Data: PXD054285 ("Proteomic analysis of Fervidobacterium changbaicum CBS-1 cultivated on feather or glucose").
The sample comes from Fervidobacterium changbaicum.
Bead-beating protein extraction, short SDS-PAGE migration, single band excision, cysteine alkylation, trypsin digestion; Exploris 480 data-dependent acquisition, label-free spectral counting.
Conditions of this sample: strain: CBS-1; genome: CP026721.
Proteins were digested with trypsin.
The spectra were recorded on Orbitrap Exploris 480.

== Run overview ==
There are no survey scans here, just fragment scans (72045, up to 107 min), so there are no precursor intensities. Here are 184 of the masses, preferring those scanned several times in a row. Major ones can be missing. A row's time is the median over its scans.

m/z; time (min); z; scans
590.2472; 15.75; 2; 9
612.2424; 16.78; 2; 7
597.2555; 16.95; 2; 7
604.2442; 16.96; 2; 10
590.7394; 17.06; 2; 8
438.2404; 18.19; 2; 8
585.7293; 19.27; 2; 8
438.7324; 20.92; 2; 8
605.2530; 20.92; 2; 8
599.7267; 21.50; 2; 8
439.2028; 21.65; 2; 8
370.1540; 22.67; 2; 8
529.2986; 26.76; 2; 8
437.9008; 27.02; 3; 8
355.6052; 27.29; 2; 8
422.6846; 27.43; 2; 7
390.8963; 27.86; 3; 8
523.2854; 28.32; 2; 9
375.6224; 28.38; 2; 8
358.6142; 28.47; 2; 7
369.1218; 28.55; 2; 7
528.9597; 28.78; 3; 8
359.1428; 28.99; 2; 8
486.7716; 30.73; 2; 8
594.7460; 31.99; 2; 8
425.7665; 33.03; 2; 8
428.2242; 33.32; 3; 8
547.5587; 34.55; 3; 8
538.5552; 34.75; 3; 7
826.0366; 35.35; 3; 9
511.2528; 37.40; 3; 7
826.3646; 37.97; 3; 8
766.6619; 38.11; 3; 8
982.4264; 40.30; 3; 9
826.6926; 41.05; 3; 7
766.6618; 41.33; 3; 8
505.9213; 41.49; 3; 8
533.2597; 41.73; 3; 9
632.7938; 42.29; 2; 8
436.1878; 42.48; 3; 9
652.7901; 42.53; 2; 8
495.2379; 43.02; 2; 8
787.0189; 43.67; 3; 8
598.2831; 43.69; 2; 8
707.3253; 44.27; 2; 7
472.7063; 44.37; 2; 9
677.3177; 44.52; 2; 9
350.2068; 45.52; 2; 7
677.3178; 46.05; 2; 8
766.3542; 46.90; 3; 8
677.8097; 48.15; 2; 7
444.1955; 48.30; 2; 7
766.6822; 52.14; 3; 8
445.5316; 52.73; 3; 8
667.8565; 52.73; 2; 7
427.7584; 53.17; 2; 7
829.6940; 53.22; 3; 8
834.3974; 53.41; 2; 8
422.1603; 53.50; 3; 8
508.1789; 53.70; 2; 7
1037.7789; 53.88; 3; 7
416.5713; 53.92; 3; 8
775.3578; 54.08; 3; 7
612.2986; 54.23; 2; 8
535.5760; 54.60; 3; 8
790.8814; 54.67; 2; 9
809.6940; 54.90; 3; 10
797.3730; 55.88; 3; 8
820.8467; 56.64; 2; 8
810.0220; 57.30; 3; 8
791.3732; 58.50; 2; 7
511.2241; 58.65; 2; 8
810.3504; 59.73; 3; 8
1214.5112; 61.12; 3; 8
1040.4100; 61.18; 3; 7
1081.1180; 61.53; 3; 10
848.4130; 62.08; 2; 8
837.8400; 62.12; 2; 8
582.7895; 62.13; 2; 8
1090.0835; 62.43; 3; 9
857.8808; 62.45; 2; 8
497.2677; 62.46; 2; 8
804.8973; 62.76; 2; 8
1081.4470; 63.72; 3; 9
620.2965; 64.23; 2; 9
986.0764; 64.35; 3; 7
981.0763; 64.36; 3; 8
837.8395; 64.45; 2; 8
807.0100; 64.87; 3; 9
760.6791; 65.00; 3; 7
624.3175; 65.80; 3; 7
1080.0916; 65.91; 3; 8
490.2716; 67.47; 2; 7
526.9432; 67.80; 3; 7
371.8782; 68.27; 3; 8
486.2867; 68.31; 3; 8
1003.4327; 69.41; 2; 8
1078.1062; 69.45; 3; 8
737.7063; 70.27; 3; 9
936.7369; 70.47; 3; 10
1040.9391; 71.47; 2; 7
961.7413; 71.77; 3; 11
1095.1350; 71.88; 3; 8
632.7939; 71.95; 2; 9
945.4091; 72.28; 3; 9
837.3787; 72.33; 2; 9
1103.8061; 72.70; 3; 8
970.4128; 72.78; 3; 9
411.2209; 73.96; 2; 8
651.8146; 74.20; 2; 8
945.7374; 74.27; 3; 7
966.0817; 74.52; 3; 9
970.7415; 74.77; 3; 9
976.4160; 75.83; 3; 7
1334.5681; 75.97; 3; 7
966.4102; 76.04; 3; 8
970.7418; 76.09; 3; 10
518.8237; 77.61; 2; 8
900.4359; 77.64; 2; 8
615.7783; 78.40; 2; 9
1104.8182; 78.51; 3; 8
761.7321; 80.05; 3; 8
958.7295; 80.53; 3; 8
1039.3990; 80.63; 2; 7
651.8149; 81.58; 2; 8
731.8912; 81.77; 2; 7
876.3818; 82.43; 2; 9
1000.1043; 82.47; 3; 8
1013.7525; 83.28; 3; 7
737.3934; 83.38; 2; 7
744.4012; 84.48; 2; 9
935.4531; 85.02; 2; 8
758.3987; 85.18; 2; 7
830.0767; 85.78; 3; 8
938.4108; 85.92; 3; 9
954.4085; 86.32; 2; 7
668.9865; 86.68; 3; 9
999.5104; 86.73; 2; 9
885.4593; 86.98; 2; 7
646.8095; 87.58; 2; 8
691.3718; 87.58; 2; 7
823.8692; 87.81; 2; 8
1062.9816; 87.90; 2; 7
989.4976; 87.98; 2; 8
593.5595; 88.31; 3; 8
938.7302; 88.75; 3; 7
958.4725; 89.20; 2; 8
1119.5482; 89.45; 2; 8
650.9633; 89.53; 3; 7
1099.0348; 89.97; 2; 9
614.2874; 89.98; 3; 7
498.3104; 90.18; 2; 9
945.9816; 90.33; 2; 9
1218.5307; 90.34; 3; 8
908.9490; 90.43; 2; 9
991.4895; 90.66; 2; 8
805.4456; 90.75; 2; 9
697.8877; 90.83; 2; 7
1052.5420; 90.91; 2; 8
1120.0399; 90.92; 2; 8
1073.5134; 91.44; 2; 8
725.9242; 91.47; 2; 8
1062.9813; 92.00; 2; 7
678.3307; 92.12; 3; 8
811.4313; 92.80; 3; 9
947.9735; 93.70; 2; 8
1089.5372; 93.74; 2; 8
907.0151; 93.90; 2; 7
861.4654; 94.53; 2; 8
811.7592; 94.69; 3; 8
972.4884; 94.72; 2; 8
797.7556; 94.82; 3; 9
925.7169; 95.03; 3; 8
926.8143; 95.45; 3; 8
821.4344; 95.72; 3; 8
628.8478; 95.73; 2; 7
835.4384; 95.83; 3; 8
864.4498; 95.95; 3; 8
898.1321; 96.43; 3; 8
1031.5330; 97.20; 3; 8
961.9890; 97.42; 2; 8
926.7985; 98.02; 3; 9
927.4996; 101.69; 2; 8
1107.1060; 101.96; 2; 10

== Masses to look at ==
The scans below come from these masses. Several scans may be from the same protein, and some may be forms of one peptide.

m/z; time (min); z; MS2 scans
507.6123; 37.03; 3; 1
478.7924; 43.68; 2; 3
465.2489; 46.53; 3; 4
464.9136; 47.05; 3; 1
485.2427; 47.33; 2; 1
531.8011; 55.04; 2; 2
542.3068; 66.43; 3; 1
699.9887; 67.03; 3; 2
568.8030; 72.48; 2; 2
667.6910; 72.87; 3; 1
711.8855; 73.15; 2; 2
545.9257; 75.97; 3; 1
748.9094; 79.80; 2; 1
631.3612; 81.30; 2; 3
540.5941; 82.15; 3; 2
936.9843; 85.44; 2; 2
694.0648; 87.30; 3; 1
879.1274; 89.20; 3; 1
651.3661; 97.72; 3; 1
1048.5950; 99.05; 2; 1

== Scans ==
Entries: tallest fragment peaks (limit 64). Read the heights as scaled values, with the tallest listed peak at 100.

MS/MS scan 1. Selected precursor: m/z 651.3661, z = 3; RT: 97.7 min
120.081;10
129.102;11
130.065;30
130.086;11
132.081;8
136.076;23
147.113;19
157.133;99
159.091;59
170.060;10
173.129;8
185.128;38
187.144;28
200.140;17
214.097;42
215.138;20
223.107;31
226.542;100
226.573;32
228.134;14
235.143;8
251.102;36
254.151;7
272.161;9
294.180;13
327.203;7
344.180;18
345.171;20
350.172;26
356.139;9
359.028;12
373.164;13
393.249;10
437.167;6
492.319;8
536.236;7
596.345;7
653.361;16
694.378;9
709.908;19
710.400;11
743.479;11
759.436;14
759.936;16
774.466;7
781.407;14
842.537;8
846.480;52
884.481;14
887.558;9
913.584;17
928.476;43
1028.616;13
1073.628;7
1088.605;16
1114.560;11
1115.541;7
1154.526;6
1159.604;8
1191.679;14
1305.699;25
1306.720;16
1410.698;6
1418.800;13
Peak annotations: 129.10 y1-H2O, 130.09 y1-NH3, 136.08 imm Y, 147.11 y1, 157.13 a2, 185.13 b2, 254.15 b3-H2O, 272.16 b3, 327.20 VIN internal, 350.17 SYV internal, 596.35 y10^2+, 653.36 y11^2+, 709.91 y12^2+, 743.48 y6, 759.44 y13^2+, 759.94 y13^2+ isotope, 842.54 y7, 884.48 y15^2+, 913.58 y8, 1028.62 y9, 1191.68 y10, 1305.70 y11, 1418.80 y12
Plausible peptides:
1. AISYVINYDAVIRDVLK (prob. 99%)
Looks chimeric with: WWFSSDVVFK, charge 2, m/z 650.82; its peaks: 294.18 y2, 373.16 b2, 393.25 y3, 492.32 y4, 694.38 y6, 781.41 y7, 928.48 y8, 1114.56 y9, 1154.53 b9

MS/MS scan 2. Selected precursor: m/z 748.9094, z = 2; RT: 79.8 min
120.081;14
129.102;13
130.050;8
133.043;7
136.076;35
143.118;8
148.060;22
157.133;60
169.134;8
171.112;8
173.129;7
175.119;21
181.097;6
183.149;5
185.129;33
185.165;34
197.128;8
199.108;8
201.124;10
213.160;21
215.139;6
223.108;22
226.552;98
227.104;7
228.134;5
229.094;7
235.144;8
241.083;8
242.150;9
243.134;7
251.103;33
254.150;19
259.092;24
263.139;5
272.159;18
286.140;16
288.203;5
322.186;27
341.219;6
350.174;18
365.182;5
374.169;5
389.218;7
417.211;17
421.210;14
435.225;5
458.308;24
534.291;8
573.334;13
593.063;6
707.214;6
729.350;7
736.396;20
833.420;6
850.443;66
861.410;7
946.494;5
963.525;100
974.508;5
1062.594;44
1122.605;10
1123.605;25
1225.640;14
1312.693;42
Against scan 1, this peptide measures about 455.27 Da lighter. Shared peaks include that scan's b2 and b3. Moved by the same mass: that scan's y6 to 288.20 (y2 here), y8 to 458.31 (y4 here), y9 to 573.33 (y5 here), y10 to 736.40 (y6 here), y11 to 850.44 (y7 here).
Peak annotations: 136.08 imm Y, 143.12 AV-CO internal, 157.13 a2, 171.11 AV internal, 173.13 IS-CO internal, 175.12 y1, 185.13 b2, 185.17 VI-CO internal, 201.12 IS internal, 213.16 VI internal, 223.11 SY-CO internal, 228.13 IN internal, 235.14 YV-CO internal, 251.10 SY internal, 254.15 b3-H2O, 263.14 YV internal, 272.16 b3, 286.14 DAV internal, 288.20 y2, 350.17 SYV internal, 417.21 b4-H2O, 435.23 b4, 458.31 y4, 534.29 b5, 573.33 y5, 736.40 y6, 833.42 y7-NH3, 850.44 y7, 946.49 y8-NH3, 963.53 y8, 1062.59 y9, 1225.64 y10, 1312.69 y11
Plausible peptides:
1. AISYVINYDAVIR (prob. 99%)

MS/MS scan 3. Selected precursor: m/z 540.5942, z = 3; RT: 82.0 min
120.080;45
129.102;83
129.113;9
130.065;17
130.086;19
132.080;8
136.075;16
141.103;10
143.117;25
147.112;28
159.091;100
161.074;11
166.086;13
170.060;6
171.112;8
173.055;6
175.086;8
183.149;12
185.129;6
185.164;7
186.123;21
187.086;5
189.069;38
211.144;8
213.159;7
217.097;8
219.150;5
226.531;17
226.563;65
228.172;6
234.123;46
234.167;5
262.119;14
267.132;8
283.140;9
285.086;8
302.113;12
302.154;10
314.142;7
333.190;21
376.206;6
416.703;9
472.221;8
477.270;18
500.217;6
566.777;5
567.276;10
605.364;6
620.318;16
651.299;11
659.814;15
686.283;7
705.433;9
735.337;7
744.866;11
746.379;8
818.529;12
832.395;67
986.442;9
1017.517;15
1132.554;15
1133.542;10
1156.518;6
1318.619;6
Peak annotations: 129.10 y1-H2O, 130.09 y1-NH3, 147.11 y1, 159.09 imm W, 161.07 a2, 189.07 b2, 302.15 b3, 333.19 y2, 416.70 y6^2+, 472.22 GLWD internal, 500.22 PDTW internal, 566.78 y9^2+, 620.32 y4, 651.30 y10-NH3^2+, 659.81 y10^2+, 735.34 y5, 744.87 y12^2+, 832.40 y6, 1017.52 y8, 1132.55 y9, 1318.62 y10
Plausible peptides:
1. MGLWDGKPDTWWK (prob. 99%)

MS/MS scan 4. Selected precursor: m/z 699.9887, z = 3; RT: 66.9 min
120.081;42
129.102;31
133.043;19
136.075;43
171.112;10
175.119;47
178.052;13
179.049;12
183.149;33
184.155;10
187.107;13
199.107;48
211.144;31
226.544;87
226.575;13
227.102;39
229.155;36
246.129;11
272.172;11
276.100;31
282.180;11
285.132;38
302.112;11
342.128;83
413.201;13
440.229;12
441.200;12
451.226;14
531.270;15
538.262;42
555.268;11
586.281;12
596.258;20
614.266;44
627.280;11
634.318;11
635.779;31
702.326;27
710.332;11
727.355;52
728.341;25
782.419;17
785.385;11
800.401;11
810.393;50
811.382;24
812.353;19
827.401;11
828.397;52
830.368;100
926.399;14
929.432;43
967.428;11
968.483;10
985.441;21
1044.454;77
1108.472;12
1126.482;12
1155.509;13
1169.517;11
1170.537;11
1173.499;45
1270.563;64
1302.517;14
Peak annotations: 120.08 imm F, 136.08 imm Y, 171.11 TP-CO internal, 175.12 y1, 199.11 TP internal, 227.10 PE internal, 285.13 b2, 342.13 PED internal, 441.20 PEDV internal, 451.23 y3, 538.26 y4, 596.26 b6-H2O, 614.27 b6, 627.28 y10-NH3^2+, 635.78 y10^2+, 710.33 b7-NH3, 727.36 b7, 800.40 a8, 810.39 b8-H2O, 811.38 b8-NH3, 812.35 y6-H2O, 828.40 b8, 830.37 y6, 929.43 y7, 967.43 y17-NH3^2+, 1044.45 y8, 1155.51 y9-H2O, 1169.52 b11, 1173.50 y9, 1270.56 y10
Plausible peptides:
1. FHNGSALTPEDVEYSFER (prob. 99%)

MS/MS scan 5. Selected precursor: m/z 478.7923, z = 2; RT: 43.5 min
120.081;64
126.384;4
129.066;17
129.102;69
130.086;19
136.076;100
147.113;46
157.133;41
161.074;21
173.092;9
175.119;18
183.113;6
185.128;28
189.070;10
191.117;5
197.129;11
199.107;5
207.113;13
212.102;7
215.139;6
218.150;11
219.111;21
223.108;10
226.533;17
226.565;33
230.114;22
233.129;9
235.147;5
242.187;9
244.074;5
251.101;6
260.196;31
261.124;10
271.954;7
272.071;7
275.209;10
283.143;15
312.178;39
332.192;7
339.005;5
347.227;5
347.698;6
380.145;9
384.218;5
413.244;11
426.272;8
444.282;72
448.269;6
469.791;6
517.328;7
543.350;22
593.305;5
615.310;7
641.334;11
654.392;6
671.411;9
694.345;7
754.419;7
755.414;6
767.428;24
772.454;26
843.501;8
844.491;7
Peak annotations: 129.10 y1-H2O, 130.09 y1-NH3, 147.11 y1, 157.13 a2, 185.13 b2, 242.19 y2-H2O, 260.20 y2, 347.23 y3, 413.24 y8-H2O^2+, 426.27 y4-H2O, 444.28 y4, 469.79 precursor-H2O^2+, 543.35 y5, 671.41 y6, 772.45 y7
Plausible peptides:
1. LATQVPSLK (prob. 99%)

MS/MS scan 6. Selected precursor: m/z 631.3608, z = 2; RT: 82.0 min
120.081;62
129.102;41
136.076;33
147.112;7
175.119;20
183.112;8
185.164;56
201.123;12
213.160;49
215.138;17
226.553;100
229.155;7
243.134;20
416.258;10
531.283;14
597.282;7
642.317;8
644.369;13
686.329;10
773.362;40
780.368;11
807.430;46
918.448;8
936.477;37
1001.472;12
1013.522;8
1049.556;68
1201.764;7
Peak annotations: 136.08 imm Y, 175.12 y1, 185.16 a2, 213.16 b2, 215.14 LE-CO internal, 243.13 LE internal, 416.26 y3, 531.28 y4, 644.37 y5, 807.43 y6, 918.45 y7-H2O, 936.48 y7, 1049.56 y8
Plausible peptides:
1. IVLEYLDQIR (prob. 99%)

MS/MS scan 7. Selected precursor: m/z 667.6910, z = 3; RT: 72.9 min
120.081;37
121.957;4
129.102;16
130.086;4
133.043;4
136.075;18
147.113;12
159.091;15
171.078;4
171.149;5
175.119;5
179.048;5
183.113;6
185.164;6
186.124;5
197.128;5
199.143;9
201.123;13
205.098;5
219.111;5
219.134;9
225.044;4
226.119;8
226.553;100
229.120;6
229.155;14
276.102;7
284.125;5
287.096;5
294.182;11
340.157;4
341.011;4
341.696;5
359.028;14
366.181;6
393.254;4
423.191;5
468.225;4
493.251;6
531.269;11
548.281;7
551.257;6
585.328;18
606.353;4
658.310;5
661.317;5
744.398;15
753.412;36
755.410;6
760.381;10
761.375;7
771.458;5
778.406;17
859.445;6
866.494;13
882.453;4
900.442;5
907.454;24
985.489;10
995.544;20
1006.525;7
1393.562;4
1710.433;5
Peak annotations: 120.08 imm F, 129.10 y1-H2O, 130.09 y1-NH3, 147.11 y1, 197.13 y3^2+, 284.13 DPA internal, 287.10 GDN internal, 294.18 y2, 341.70 b6^2+, 393.25 y3, 585.33 b5, 606.35 y5, 753.41 b7, 761.38 y7-NH3, 778.41 y7, 866.49 b8, 907.45 y8, 995.54 b9, 1006.53 y9
Plausible peptides:
1. KEVIDPAIEVEGDNVVFK (prob. 99%)

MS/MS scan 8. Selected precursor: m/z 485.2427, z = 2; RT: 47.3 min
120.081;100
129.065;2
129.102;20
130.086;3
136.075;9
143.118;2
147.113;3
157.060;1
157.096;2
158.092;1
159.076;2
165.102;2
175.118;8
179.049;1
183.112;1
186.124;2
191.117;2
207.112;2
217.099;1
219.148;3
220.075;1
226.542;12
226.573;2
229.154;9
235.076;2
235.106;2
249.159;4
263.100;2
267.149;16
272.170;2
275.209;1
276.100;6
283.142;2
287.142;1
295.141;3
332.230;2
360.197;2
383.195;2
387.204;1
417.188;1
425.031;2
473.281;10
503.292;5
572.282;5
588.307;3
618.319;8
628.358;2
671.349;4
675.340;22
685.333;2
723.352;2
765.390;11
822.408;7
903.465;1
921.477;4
Peak annotations: 120.08 imm F, 158.09 y1-NH3, 175.12 y1, 207.11 FS-CO internal, 235.11 FS internal, 267.15 a2, 295.14 b2, 360.20 y3, 473.28 y4, 588.31 y5, 675.34 y6, 822.41 y7
Plausible peptides:
1. FFSDINAR (prob. 99%)

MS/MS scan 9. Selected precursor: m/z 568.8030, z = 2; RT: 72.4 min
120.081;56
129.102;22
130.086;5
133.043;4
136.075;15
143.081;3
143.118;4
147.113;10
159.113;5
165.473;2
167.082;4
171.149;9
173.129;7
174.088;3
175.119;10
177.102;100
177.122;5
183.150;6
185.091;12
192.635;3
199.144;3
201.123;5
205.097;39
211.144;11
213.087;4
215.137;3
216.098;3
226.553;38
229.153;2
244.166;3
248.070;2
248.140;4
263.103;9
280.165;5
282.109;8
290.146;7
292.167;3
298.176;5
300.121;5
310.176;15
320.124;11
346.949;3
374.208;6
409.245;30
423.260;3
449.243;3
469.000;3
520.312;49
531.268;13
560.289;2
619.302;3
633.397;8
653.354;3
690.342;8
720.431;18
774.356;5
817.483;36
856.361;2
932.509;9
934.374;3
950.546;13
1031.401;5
Peak annotations: 120.08 imm F, 129.10 y1-H2O, 130.09 y1-NH3, 136.08 imm Y, 147.11 y1, 167.08 PS-H2O internal, 173.13 SL-CO internal, 177.10 a2, 183.15 LP-CO internal, 185.09 PS internal, 201.12 SL internal, 205.10 b2, 211.14 LP internal, 213.09 DP internal, 263.10 FD internal, 280.17 PSL-H2O internal, 282.11 DPS-H2O internal, 292.17 y2-H2O, 298.18 PSL internal, 300.12 DPS internal, 310.18 y2, 320.12 b3, 374.21 PLY internal, 409.25 y7^2+, 423.26 y3, 520.31 y4, 560.29 precursor-NH3^2+, 633.40 y5, 720.43 y6, 817.48 y7, 932.51 y8
Plausible peptides:
1. GFDPSLPLYK (prob. 99%)

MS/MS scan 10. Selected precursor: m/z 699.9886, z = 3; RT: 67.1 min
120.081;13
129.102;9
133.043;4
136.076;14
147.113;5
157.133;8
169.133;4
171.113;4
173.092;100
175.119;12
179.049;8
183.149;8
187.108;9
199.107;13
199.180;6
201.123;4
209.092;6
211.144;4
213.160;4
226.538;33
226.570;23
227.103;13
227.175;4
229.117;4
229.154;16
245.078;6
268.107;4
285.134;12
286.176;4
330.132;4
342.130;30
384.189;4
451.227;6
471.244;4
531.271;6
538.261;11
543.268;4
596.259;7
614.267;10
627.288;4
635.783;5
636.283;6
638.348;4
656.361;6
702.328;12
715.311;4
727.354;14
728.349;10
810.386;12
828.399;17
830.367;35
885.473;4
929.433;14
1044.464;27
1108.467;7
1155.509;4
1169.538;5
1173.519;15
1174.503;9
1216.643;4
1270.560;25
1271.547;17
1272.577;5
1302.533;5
Same precursor as scan 4 and at about the same time. The peaks in common include scan 4's y1, y3, y4, y6, y7, y8, y10 and y10^2+.
Peak annotations: 120.08 imm F, 136.08 imm Y, 175.12 y1, 285.13 b2, 286.18 ALT internal, 342.13 PED internal, 451.23 y3, 538.26 y4, 596.26 b6-H2O, 614.27 b6, 635.78 y10^2+, 636.28 y10^2+ isotope, 727.35 b7, 810.39 b8-H2O, 828.40 b8, 830.37 y6, 929.43 y7, 1044.46 y8, 1270.56 y10
Plausible peptides:
1. FHNGSALTPEDVEYSFER (prob. 99%)

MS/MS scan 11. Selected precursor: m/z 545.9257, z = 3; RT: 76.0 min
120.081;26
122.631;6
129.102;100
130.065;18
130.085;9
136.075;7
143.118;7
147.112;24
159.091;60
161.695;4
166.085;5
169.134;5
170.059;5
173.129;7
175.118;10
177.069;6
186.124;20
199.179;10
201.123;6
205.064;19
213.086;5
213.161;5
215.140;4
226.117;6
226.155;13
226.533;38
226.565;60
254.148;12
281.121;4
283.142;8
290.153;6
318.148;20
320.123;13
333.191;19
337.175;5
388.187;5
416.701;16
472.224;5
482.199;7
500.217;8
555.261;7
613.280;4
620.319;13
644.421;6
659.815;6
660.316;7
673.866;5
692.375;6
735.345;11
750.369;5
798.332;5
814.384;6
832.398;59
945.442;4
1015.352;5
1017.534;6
Relative to scan 3, the neutral mass is about 15.99 Da heavier. Recurring here: that scan's y1, y2, y4, y5, y6, y6^2+ and y10^2+. Moved by the same mass: that scan's b2 to 205.06, b3 to 318.15.
Peak annotations: 129.10 y1-H2O, 130.09 y1-NH3, 147.11 y1, 159.09 imm W, 177.07 a2, 205.06 b2, 254.15 b3-CH4SO, 290.15 a3, 318.15 b3, 333.19 y2, 416.70 y6^2+, 500.22 b9-NH3^2+, 620.32 y4, 659.82 y10^2+, 660.32 y10^2+ isotope, 735.35 y5, 814.38 y6-H2O, 832.40 y6
Plausible peptides:
1. M[Oxidation]GLWDGKPDTWWK (prob. 99%)

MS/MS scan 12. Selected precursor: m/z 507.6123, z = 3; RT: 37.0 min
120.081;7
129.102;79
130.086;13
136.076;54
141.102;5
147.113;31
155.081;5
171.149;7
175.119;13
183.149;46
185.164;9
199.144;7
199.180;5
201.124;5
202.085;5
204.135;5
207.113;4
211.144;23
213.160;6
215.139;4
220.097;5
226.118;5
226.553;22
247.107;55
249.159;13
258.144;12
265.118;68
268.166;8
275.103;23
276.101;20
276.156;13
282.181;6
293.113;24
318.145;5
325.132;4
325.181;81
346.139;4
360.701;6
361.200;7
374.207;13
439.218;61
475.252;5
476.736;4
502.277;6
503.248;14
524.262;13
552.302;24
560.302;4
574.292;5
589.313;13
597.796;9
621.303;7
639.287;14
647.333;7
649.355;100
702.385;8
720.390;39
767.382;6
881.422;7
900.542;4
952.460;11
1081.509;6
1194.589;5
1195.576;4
Peak annotations: 136.08 imm Y, 175.12 y1, 211.14 b2-NH3, 361.20 y2, 476.74 y7^2+, 524.26 y3, 597.80 y9^2+, 639.29 y4, 647.33 y10^2+, 767.38 y5, 881.42 y6, 952.46 y7, 1081.51 y8, 1194.59 y9
Plausible peptides:
1. KVVLEANKDYWR (prob. 99%)

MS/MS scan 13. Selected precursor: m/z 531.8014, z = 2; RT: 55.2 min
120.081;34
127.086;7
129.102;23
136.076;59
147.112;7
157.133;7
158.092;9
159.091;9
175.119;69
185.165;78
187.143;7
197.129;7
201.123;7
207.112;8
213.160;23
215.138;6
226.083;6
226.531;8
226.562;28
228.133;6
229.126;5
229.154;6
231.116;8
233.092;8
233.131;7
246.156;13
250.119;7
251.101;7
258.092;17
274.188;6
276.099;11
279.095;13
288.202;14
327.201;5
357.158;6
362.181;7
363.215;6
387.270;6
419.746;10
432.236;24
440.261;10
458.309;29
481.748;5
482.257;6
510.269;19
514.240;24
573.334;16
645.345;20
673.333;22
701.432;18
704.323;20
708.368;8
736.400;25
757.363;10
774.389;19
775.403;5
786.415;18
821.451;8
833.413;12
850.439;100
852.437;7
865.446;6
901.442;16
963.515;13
Relative to scan 2, the neutral mass is about 434.22 Da lighter. The peaks in common include that scan's y1, y2, y4, y5, y6, y7 and y8.
Peak annotations: 136.08 imm Y, 158.09 y1-NH3, 175.12 y1, 185.17 a2, 213.16 b2, 228.13 IN internal, 251.10 YD-CO internal, 279.10 YD internal, 288.20 y2, 327.20 b3, 387.27 y3, 458.31 y4, 573.33 y5, 736.40 y6, 775.40 b7, 833.41 y7-NH3, 850.44 y7, 963.52 y8
Plausible peptides:
1. VINYDAVIR (prob. 99%)

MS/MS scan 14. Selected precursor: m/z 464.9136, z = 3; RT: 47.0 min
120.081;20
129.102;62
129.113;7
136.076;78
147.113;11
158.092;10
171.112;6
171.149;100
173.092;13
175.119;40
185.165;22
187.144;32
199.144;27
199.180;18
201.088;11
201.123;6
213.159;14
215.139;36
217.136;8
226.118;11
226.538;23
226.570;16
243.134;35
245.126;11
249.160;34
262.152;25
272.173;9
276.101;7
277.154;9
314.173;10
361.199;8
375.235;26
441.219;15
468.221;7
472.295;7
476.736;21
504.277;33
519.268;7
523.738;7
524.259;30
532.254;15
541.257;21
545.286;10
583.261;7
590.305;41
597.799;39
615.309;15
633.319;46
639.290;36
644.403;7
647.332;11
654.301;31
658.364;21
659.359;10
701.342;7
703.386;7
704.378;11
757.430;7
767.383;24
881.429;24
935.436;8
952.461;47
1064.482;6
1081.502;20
Against scan 12, the neutral mass is about 128.10 Da lighter. Shared peaks include scan 12's y4, y5, y6, y7, y7^2+, y8, y9^2+ and y10^2+.
Peak annotations: 129.11 imm R, 136.08 imm Y, 158.09 y1-NH3, 171.15 a2, 173.09 EA-CO internal, 175.12 y1, 185.17 VL-CO internal, 199.14 b2, 201.09 EA internal, 213.16 VL internal, 215.14 LE-CO internal, 243.13 LE internal, 314.17 LEA internal, 361.20 y2, 441.22 y6^2+, 468.22 y7-NH3^2+, 476.74 y7^2+, 524.26 y3, 532.25 y8-H2O^2+, 541.26 y8^2+, 597.80 y9^2+, 639.29 y4, 647.33 y10^2+, 767.38 y5, 881.43 y6, 935.44 y7-NH3, 952.46 y7, 1064.48 y8-NH3, 1081.50 y8
Plausible peptides:
1. VVLEANKDYWR (prob. 99%)
Looks chimeric with: KMIVEGVEEISR, charge 3, m/z 463.92; its peaks: 262.15 y2, 375.24 y3, 472.30 b4, 504.28 y4, 633.32 y5, 757.43 b7

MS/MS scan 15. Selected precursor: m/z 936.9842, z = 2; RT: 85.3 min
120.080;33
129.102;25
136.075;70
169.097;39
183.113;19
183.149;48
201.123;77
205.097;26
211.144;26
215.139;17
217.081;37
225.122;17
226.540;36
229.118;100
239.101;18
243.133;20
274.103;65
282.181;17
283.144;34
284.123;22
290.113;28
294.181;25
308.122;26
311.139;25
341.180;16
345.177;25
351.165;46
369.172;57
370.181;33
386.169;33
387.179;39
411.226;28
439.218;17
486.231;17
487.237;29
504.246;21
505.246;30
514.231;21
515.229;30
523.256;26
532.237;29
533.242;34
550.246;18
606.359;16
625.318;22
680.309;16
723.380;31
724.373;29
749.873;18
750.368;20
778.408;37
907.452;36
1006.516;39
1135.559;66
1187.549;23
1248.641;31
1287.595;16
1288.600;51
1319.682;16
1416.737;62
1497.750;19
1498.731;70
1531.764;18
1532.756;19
Compared with scan 7, the neutral mass is about 128.10 Da lighter. Recurring here: that scan's y2, y5, y7, y8 and y9. Moved by the same mass: that scan's b7 to 625.32 (b6 here).
Peak annotations: 120.08 imm F, 129.10 y1-H2O, 201.12 a2, 229.12 b2, 282.18 PAI internal, 284.12 DPA internal, 294.18 y2, 386.17 GDNV internal, 411.23 PAIE internal, 439.22 b4-H2O, 606.36 y5, 625.32 b6, 778.41 y7, 907.45 y8, 1006.52 y9, 1135.56 y10, 1248.64 y11, 1319.68 y12, 1416.74 y13, 1531.76 y14, 1532.76 y14 isotope
Plausible peptides:
1. EVIDPAIEVEGDNVVFK (prob. 99%)

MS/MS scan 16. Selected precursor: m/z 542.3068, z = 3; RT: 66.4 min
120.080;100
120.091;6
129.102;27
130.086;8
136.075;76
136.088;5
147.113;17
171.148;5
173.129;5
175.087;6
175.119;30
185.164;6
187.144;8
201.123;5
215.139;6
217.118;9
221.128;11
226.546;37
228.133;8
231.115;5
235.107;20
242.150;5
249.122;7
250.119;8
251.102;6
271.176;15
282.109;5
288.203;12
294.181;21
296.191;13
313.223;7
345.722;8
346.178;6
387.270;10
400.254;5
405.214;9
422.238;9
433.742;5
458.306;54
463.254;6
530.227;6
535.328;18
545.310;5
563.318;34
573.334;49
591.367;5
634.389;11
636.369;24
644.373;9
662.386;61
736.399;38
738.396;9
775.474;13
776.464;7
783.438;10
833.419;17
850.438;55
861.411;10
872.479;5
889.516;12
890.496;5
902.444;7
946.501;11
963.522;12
Relative to scan 2, the neutral mass is about 128.09 Da heavier. The peaks in common include scan 2's y1, y2, y4, y5, y6, y7 and y8. Shifted by that mass: scan 2's b2 to 313.22 (b3 here), b3 to 400.25 (b4 here), b4 to 563.32 (b5 here), b5 to 662.39 (b6 here).
Peak annotations: 136.08 imm Y, 173.13 IS-CO internal, 175.12 y1, 201.12 IS internal, 228.13 IN internal, 251.10 SY internal, 271.18 y2-NH3, 288.20 y2, 313.22 b3, 387.27 y3, 400.25 b4, 458.31 y4, 463.25 ISYV internal, 545.31 b5-H2O, 563.32 b5, 573.33 y5, 634.39 a6, 644.37 b6-H2O, 662.39 b6, 736.40 y6, 775.47 b7, 833.42 y7-NH3, 850.44 y7, 872.48 b8-NH3, 889.52 b8, 946.50 y8-NH3, 963.52 y8
Plausible peptides:
1. KAISYVINYDAVIR (prob. 99%)

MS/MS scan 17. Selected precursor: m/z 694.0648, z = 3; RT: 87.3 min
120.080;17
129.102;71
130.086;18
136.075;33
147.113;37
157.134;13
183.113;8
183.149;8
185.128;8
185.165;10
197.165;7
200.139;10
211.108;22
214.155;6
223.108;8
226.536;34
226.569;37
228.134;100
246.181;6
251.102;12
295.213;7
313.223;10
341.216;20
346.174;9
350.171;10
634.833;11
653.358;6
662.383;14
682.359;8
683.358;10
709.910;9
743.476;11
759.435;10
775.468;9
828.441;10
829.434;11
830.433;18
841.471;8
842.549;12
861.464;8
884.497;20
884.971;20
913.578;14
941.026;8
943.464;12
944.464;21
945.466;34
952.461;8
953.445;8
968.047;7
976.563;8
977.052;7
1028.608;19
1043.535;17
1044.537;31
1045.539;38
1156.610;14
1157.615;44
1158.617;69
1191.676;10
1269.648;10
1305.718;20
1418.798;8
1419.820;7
Relative to scan 1, this peptide measures about 128.10 Da heavier. Shared peaks include scan 1's y9, y10, y11, y11^2+, y12, y12^2+, y13^2+ and y15^2+. Shifted by that mass: that scan's b2 to 313.22 (b3 here).
Peak annotations: 129.10 y1-H2O, 130.09 y1-NH3, 136.08 imm Y, 147.11 y1, 183.11 b2-NH3, 200.14 b2, 295.21 b3-H2O, 313.22 b3, 350.17 SYV internal, 653.36 y11^2+, 662.38 b6, 709.91 y12^2+, 743.48 y6, 759.44 y13^2+, 775.47 b7, 842.55 y7, 861.46 b15^2+, 884.50 y15^2+, 913.58 y8, 941.03 y16^2+, 968.05 y17-NH3^2+, 1028.61 y9, 1191.68 y10, 1305.72 y11, 1418.80 y12
Plausible peptides:
1. KAISYVINYDAVIRDVLK (prob. 98%)

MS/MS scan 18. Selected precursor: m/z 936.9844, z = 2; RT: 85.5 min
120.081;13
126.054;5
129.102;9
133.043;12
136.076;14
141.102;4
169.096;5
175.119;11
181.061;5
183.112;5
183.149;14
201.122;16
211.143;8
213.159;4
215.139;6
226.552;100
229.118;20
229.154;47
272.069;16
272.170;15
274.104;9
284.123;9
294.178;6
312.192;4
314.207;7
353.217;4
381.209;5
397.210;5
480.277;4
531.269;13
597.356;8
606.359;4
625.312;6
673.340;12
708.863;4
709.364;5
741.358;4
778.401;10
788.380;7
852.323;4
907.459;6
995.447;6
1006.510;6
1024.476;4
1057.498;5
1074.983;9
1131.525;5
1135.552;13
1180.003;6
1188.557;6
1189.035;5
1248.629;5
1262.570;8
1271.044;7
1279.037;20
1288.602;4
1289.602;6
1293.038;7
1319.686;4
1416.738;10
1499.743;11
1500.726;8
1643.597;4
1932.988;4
The same precursor as scan 15 and at about the same time. Recurring here: that scan's y5, y7, y8, y9, y10, y11, y12 and y13.
Peak annotations: 120.08 imm F, 129.10 y1-H2O, 201.12 a2, 229.12 b2, 284.12 DPA internal, 294.18 y2, 314.21 a3, 606.36 y5, 625.31 b6, 708.86 y13^2+, 709.36 y13^2+ isotope, 778.40 y7, 907.46 y8, 1006.51 y9, 1135.55 y10, 1248.63 y11, 1319.69 y12, 1416.74 y13
Plausible peptides:
1. EVIDPAIEVEGDNVVFK (prob. 99%)

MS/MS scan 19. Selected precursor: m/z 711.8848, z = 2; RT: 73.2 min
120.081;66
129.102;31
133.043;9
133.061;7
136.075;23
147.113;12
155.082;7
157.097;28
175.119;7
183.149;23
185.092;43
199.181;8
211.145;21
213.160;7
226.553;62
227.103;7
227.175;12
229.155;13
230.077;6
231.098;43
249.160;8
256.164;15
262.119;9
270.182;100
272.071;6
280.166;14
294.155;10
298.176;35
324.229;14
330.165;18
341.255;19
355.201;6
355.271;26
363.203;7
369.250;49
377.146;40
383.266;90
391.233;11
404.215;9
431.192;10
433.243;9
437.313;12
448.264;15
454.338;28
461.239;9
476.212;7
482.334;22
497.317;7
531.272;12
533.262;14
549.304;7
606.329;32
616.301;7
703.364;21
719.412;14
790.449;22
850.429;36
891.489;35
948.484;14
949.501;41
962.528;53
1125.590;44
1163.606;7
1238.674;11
Peak annotations: 120.08 imm F, 129.10 y1-H2O, 136.08 imm Y, 147.11 y1, 155.08 GP internal, 157.10 a2, 183.15 PL-CO internal, 185.09 b2, 211.15 PL internal, 270.18 a3, 280.17 b3-H2O, 298.18 b3, 391.23 y3, 433.24 a4, 448.26 y4, 461.24 b4, 549.30 y5, 606.33 y6, 703.36 precursor-NH3^2+, 719.41 y7, 790.45 y8, 891.49 y9, 962.53 y10, 1125.59 y11, 1238.67 y12
Plausible peptides:
1. SPLYATAIGTGPFK (prob. 99%)

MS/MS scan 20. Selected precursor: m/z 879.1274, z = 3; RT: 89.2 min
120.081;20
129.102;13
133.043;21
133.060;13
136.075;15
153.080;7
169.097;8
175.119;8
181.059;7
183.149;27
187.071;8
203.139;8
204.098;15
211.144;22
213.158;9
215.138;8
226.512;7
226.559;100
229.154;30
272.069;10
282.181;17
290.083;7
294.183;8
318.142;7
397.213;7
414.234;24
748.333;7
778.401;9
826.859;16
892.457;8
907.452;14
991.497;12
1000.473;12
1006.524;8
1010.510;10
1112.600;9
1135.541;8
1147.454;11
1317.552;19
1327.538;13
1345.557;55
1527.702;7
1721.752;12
Against scan 7, the neutral mass is about 634.31 Da heavier. Shared peaks include that scan's y2, y7, y8 and y9.
Peak annotations: 120.08 imm F, 129.10 y1-H2O, 136.08 imm Y, 213.16 b2, 294.18 y2, 778.40 y7, 892.46 b7, 907.45 y8, 1006.52 y9, 1135.54 y10
Plausible peptides:
1. LVQMYKEVIDPAIEVEGDNVVFK (prob. 90%)

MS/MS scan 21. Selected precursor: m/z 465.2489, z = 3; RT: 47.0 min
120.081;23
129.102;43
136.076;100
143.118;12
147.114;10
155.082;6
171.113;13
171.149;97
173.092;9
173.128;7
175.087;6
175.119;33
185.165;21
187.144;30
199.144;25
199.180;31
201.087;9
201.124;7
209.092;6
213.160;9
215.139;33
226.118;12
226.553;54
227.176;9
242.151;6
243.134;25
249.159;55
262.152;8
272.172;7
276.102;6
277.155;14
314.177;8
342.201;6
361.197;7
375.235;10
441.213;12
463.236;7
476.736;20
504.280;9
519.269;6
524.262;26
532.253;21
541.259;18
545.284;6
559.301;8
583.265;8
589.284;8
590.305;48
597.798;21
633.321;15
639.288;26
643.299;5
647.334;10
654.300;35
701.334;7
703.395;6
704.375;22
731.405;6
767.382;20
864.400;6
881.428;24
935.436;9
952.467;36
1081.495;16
Peak annotations: 136.08 imm Y, 171.15 a2, 173.09 EA-CO internal, 175.12 y1, 185.17 VL-CO internal, 199.14 b2, 201.09 EA internal, 213.16 VL internal, 215.14 LE-CO internal, 243.13 LE internal, 342.20 VLE internal, 361.20 y2, 441.21 y6^2+, 476.74 y7^2+, 524.26 y3, 532.25 y8-H2O^2+, 541.26 y8^2+, 589.28 y9-NH3^2+, 597.80 y9^2+, 639.29 y4, 647.33 y10^2+, 767.38 y5, 864.40 y6-NH3, 881.43 y6, 935.44 y7-NH3, 952.47 y7
Plausible peptides:
1. VVLEANKDYWR as its M+1 isotope (prob. 99%)

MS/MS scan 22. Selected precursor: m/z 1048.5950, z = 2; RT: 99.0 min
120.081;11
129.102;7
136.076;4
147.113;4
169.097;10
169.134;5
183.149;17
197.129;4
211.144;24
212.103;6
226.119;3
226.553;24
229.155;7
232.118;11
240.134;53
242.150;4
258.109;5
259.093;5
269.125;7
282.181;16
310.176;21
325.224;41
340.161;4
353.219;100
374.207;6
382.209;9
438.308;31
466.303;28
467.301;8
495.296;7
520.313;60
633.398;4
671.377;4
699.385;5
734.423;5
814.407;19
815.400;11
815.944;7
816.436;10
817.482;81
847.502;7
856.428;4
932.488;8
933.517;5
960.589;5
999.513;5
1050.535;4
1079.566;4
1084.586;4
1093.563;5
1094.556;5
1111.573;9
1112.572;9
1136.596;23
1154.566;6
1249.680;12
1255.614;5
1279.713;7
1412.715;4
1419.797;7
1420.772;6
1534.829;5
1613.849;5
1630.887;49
Compared with scan 9, the neutral mass is about 959.58 Da heavier. Shared peaks include scan 9's y1, y2, y4, y5 and y7. Moved by the same mass: scan 9's b3 to 1279.71 (b13 here).
Peak annotations: 120.08 imm F, 129.10 y1-H2O, 136.08 imm Y, 147.11 y1, 169.10 PA internal, 183.15 a2, 211.14 b2, 212.10 PN internal, 240.13 PAA internal, 269.13 PNG internal, 282.18 b3, 310.18 y2, 325.22 a4, 353.22 b4, 374.21 PLY internal, 382.21 LPNG internal, 438.31 a5, 466.30 b5, 495.30 PNGLL internal, 520.31 y4, 633.40 y5, 671.38 PSLPLY internal, 734.42 b8, 815.94 y15^2+, 817.48 y7, 847.50 b9, 960.59 b10, 1136.60 y10, 1249.68 y11, 1279.71 b13, 1419.80 y13, 1613.85 y15-NH3, 1630.89 y15
Plausible peptides:
1. IPAALPNGLLGFDPSLPLYK (prob. 99%)

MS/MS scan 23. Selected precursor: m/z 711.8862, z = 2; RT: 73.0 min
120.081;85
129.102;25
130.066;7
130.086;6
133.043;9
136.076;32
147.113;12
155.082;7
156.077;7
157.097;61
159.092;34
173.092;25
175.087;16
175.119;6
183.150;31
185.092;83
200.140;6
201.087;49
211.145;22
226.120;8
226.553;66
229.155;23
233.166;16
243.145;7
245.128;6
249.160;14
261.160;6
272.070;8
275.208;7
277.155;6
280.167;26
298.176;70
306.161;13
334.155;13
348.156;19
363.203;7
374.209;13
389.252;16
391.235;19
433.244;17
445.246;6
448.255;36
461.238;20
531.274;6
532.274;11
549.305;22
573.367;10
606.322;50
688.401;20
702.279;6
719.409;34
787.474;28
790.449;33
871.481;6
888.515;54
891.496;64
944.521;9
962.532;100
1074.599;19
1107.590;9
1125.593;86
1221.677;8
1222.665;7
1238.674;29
The same precursor as scan 19 and at about the same time. Shared peaks include that scan's y5, y6, y7, y8, y9, y10, y11 and y12.
Peak annotations: 120.08 imm F, 129.10 y1-H2O, 130.09 y1-NH3, 136.08 imm Y, 147.11 y1, 155.08 GP internal, 157.10 a2, 173.09 AT internal, 183.15 PL-CO internal, 185.09 b2, 211.15 PL internal, 245.13 PF internal, 277.16 y2-NH3, 280.17 b3-H2O, 298.18 b3, 374.21 y3-NH3, 391.24 y3, 433.24 a4, 445.25 PLYA internal, 448.26 y4, 461.24 b4, 532.27 b5, 549.31 y5, 606.32 y6, 719.41 y7, 790.45 y8, 891.50 y9, 944.52 y10-H2O, 962.53 y10, 1107.59 y11-H2O, 1125.59 y11, 1238.67 y12
Plausible peptides:
1. SPLYATAIGTGPFK (prob. 99%)

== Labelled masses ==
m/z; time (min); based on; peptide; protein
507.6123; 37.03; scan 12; KVVLEANKDYWR; ABC transporter substrate-binding protein (A0ABX5QSV9)
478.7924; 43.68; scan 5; LATQVPSLK; ABC transporter substrate-binding protein (A0ABX5QSV9)
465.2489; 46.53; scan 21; VVLEANKDYWR as its M+1 isotope; ABC transporter substrate-binding protein (A0ABX5QSV9)
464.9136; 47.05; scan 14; VVLEANKDYWR; ABC transporter substrate-binding protein (A0ABX5QSV9)
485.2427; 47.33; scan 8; FFSDINAR; ABC transporter substrate-binding protein (A0ABX5QSV9)
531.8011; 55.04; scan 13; VINYDAVIR; ABC transporter substrate-binding protein (A0ABX5QSV9)
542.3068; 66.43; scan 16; KAISYVINYDAVIR; ABC transporter substrate-binding protein (A0ABX5QSV9)
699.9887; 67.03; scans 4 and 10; FHNGSALTPEDVEYSFER; ABC transporter substrate-binding protein (A0ABX5QSV9)
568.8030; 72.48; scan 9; GFDPSLPLYK; ABC transporter substrate-binding protein (A0ABX5QSV9)
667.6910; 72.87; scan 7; KEVIDPAIEVEGDNVVFK; ABC transporter substrate-binding protein (A0ABX5QSV9)
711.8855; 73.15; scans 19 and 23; SPLYATAIGTGPFK; ABC transporter substrate-binding protein (A0ABX5QSV9)
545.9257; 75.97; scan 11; M[Oxidation]GLWDGKPDTWWK; ABC transporter substrate-binding protein (A0ABX5QSV9)
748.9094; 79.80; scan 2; AISYVINYDAVIR; ABC transporter substrate-binding protein (A0ABX5QSV9)
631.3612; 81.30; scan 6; IVLEYLDQIR; ABC transporter substrate-binding protein (A0ABX5QSV9)
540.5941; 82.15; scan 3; MGLWDGKPDTWWK; ABC transporter substrate-binding protein (A0ABX5QSV9)
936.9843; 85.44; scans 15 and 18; EVIDPAIEVEGDNVVFK; ABC transporter substrate-binding protein (A0ABX5QSV9)
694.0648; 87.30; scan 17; KAISYVINYDAVIRDVLK; ABC transporter substrate-binding protein (A0ABX5QSV9)
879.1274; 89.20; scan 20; LVQMYKEVIDPAIEVEGDNVVFK; ABC transporter substrate-binding protein (A0ABX5QSV9)
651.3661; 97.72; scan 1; AISYVINYDAVIRDVLK; ABC transporter substrate-binding protein (A0ABX5QSV9)
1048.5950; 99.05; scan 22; IPAALPNGLLGFDPSLPLYK; ABC transporter substrate-binding protein (A0ABX5QSV9)

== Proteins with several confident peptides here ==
- Scans 1, 2, 3, 4, 5, 6, 7, 8, 9, 10, 11, 12, 13, 14, 15, 16, 17, 18, 19, 20, 21, 22 and 23: 18 peptides of ABC transporter substrate-binding protein (CBS1_07630, A0ABX5QSV9). These scans cover residues 73-81, 102-119, 172-194, 224-236, 245-258, 268-279, 312-321, 367-392 and 398-417 of its 615 residues.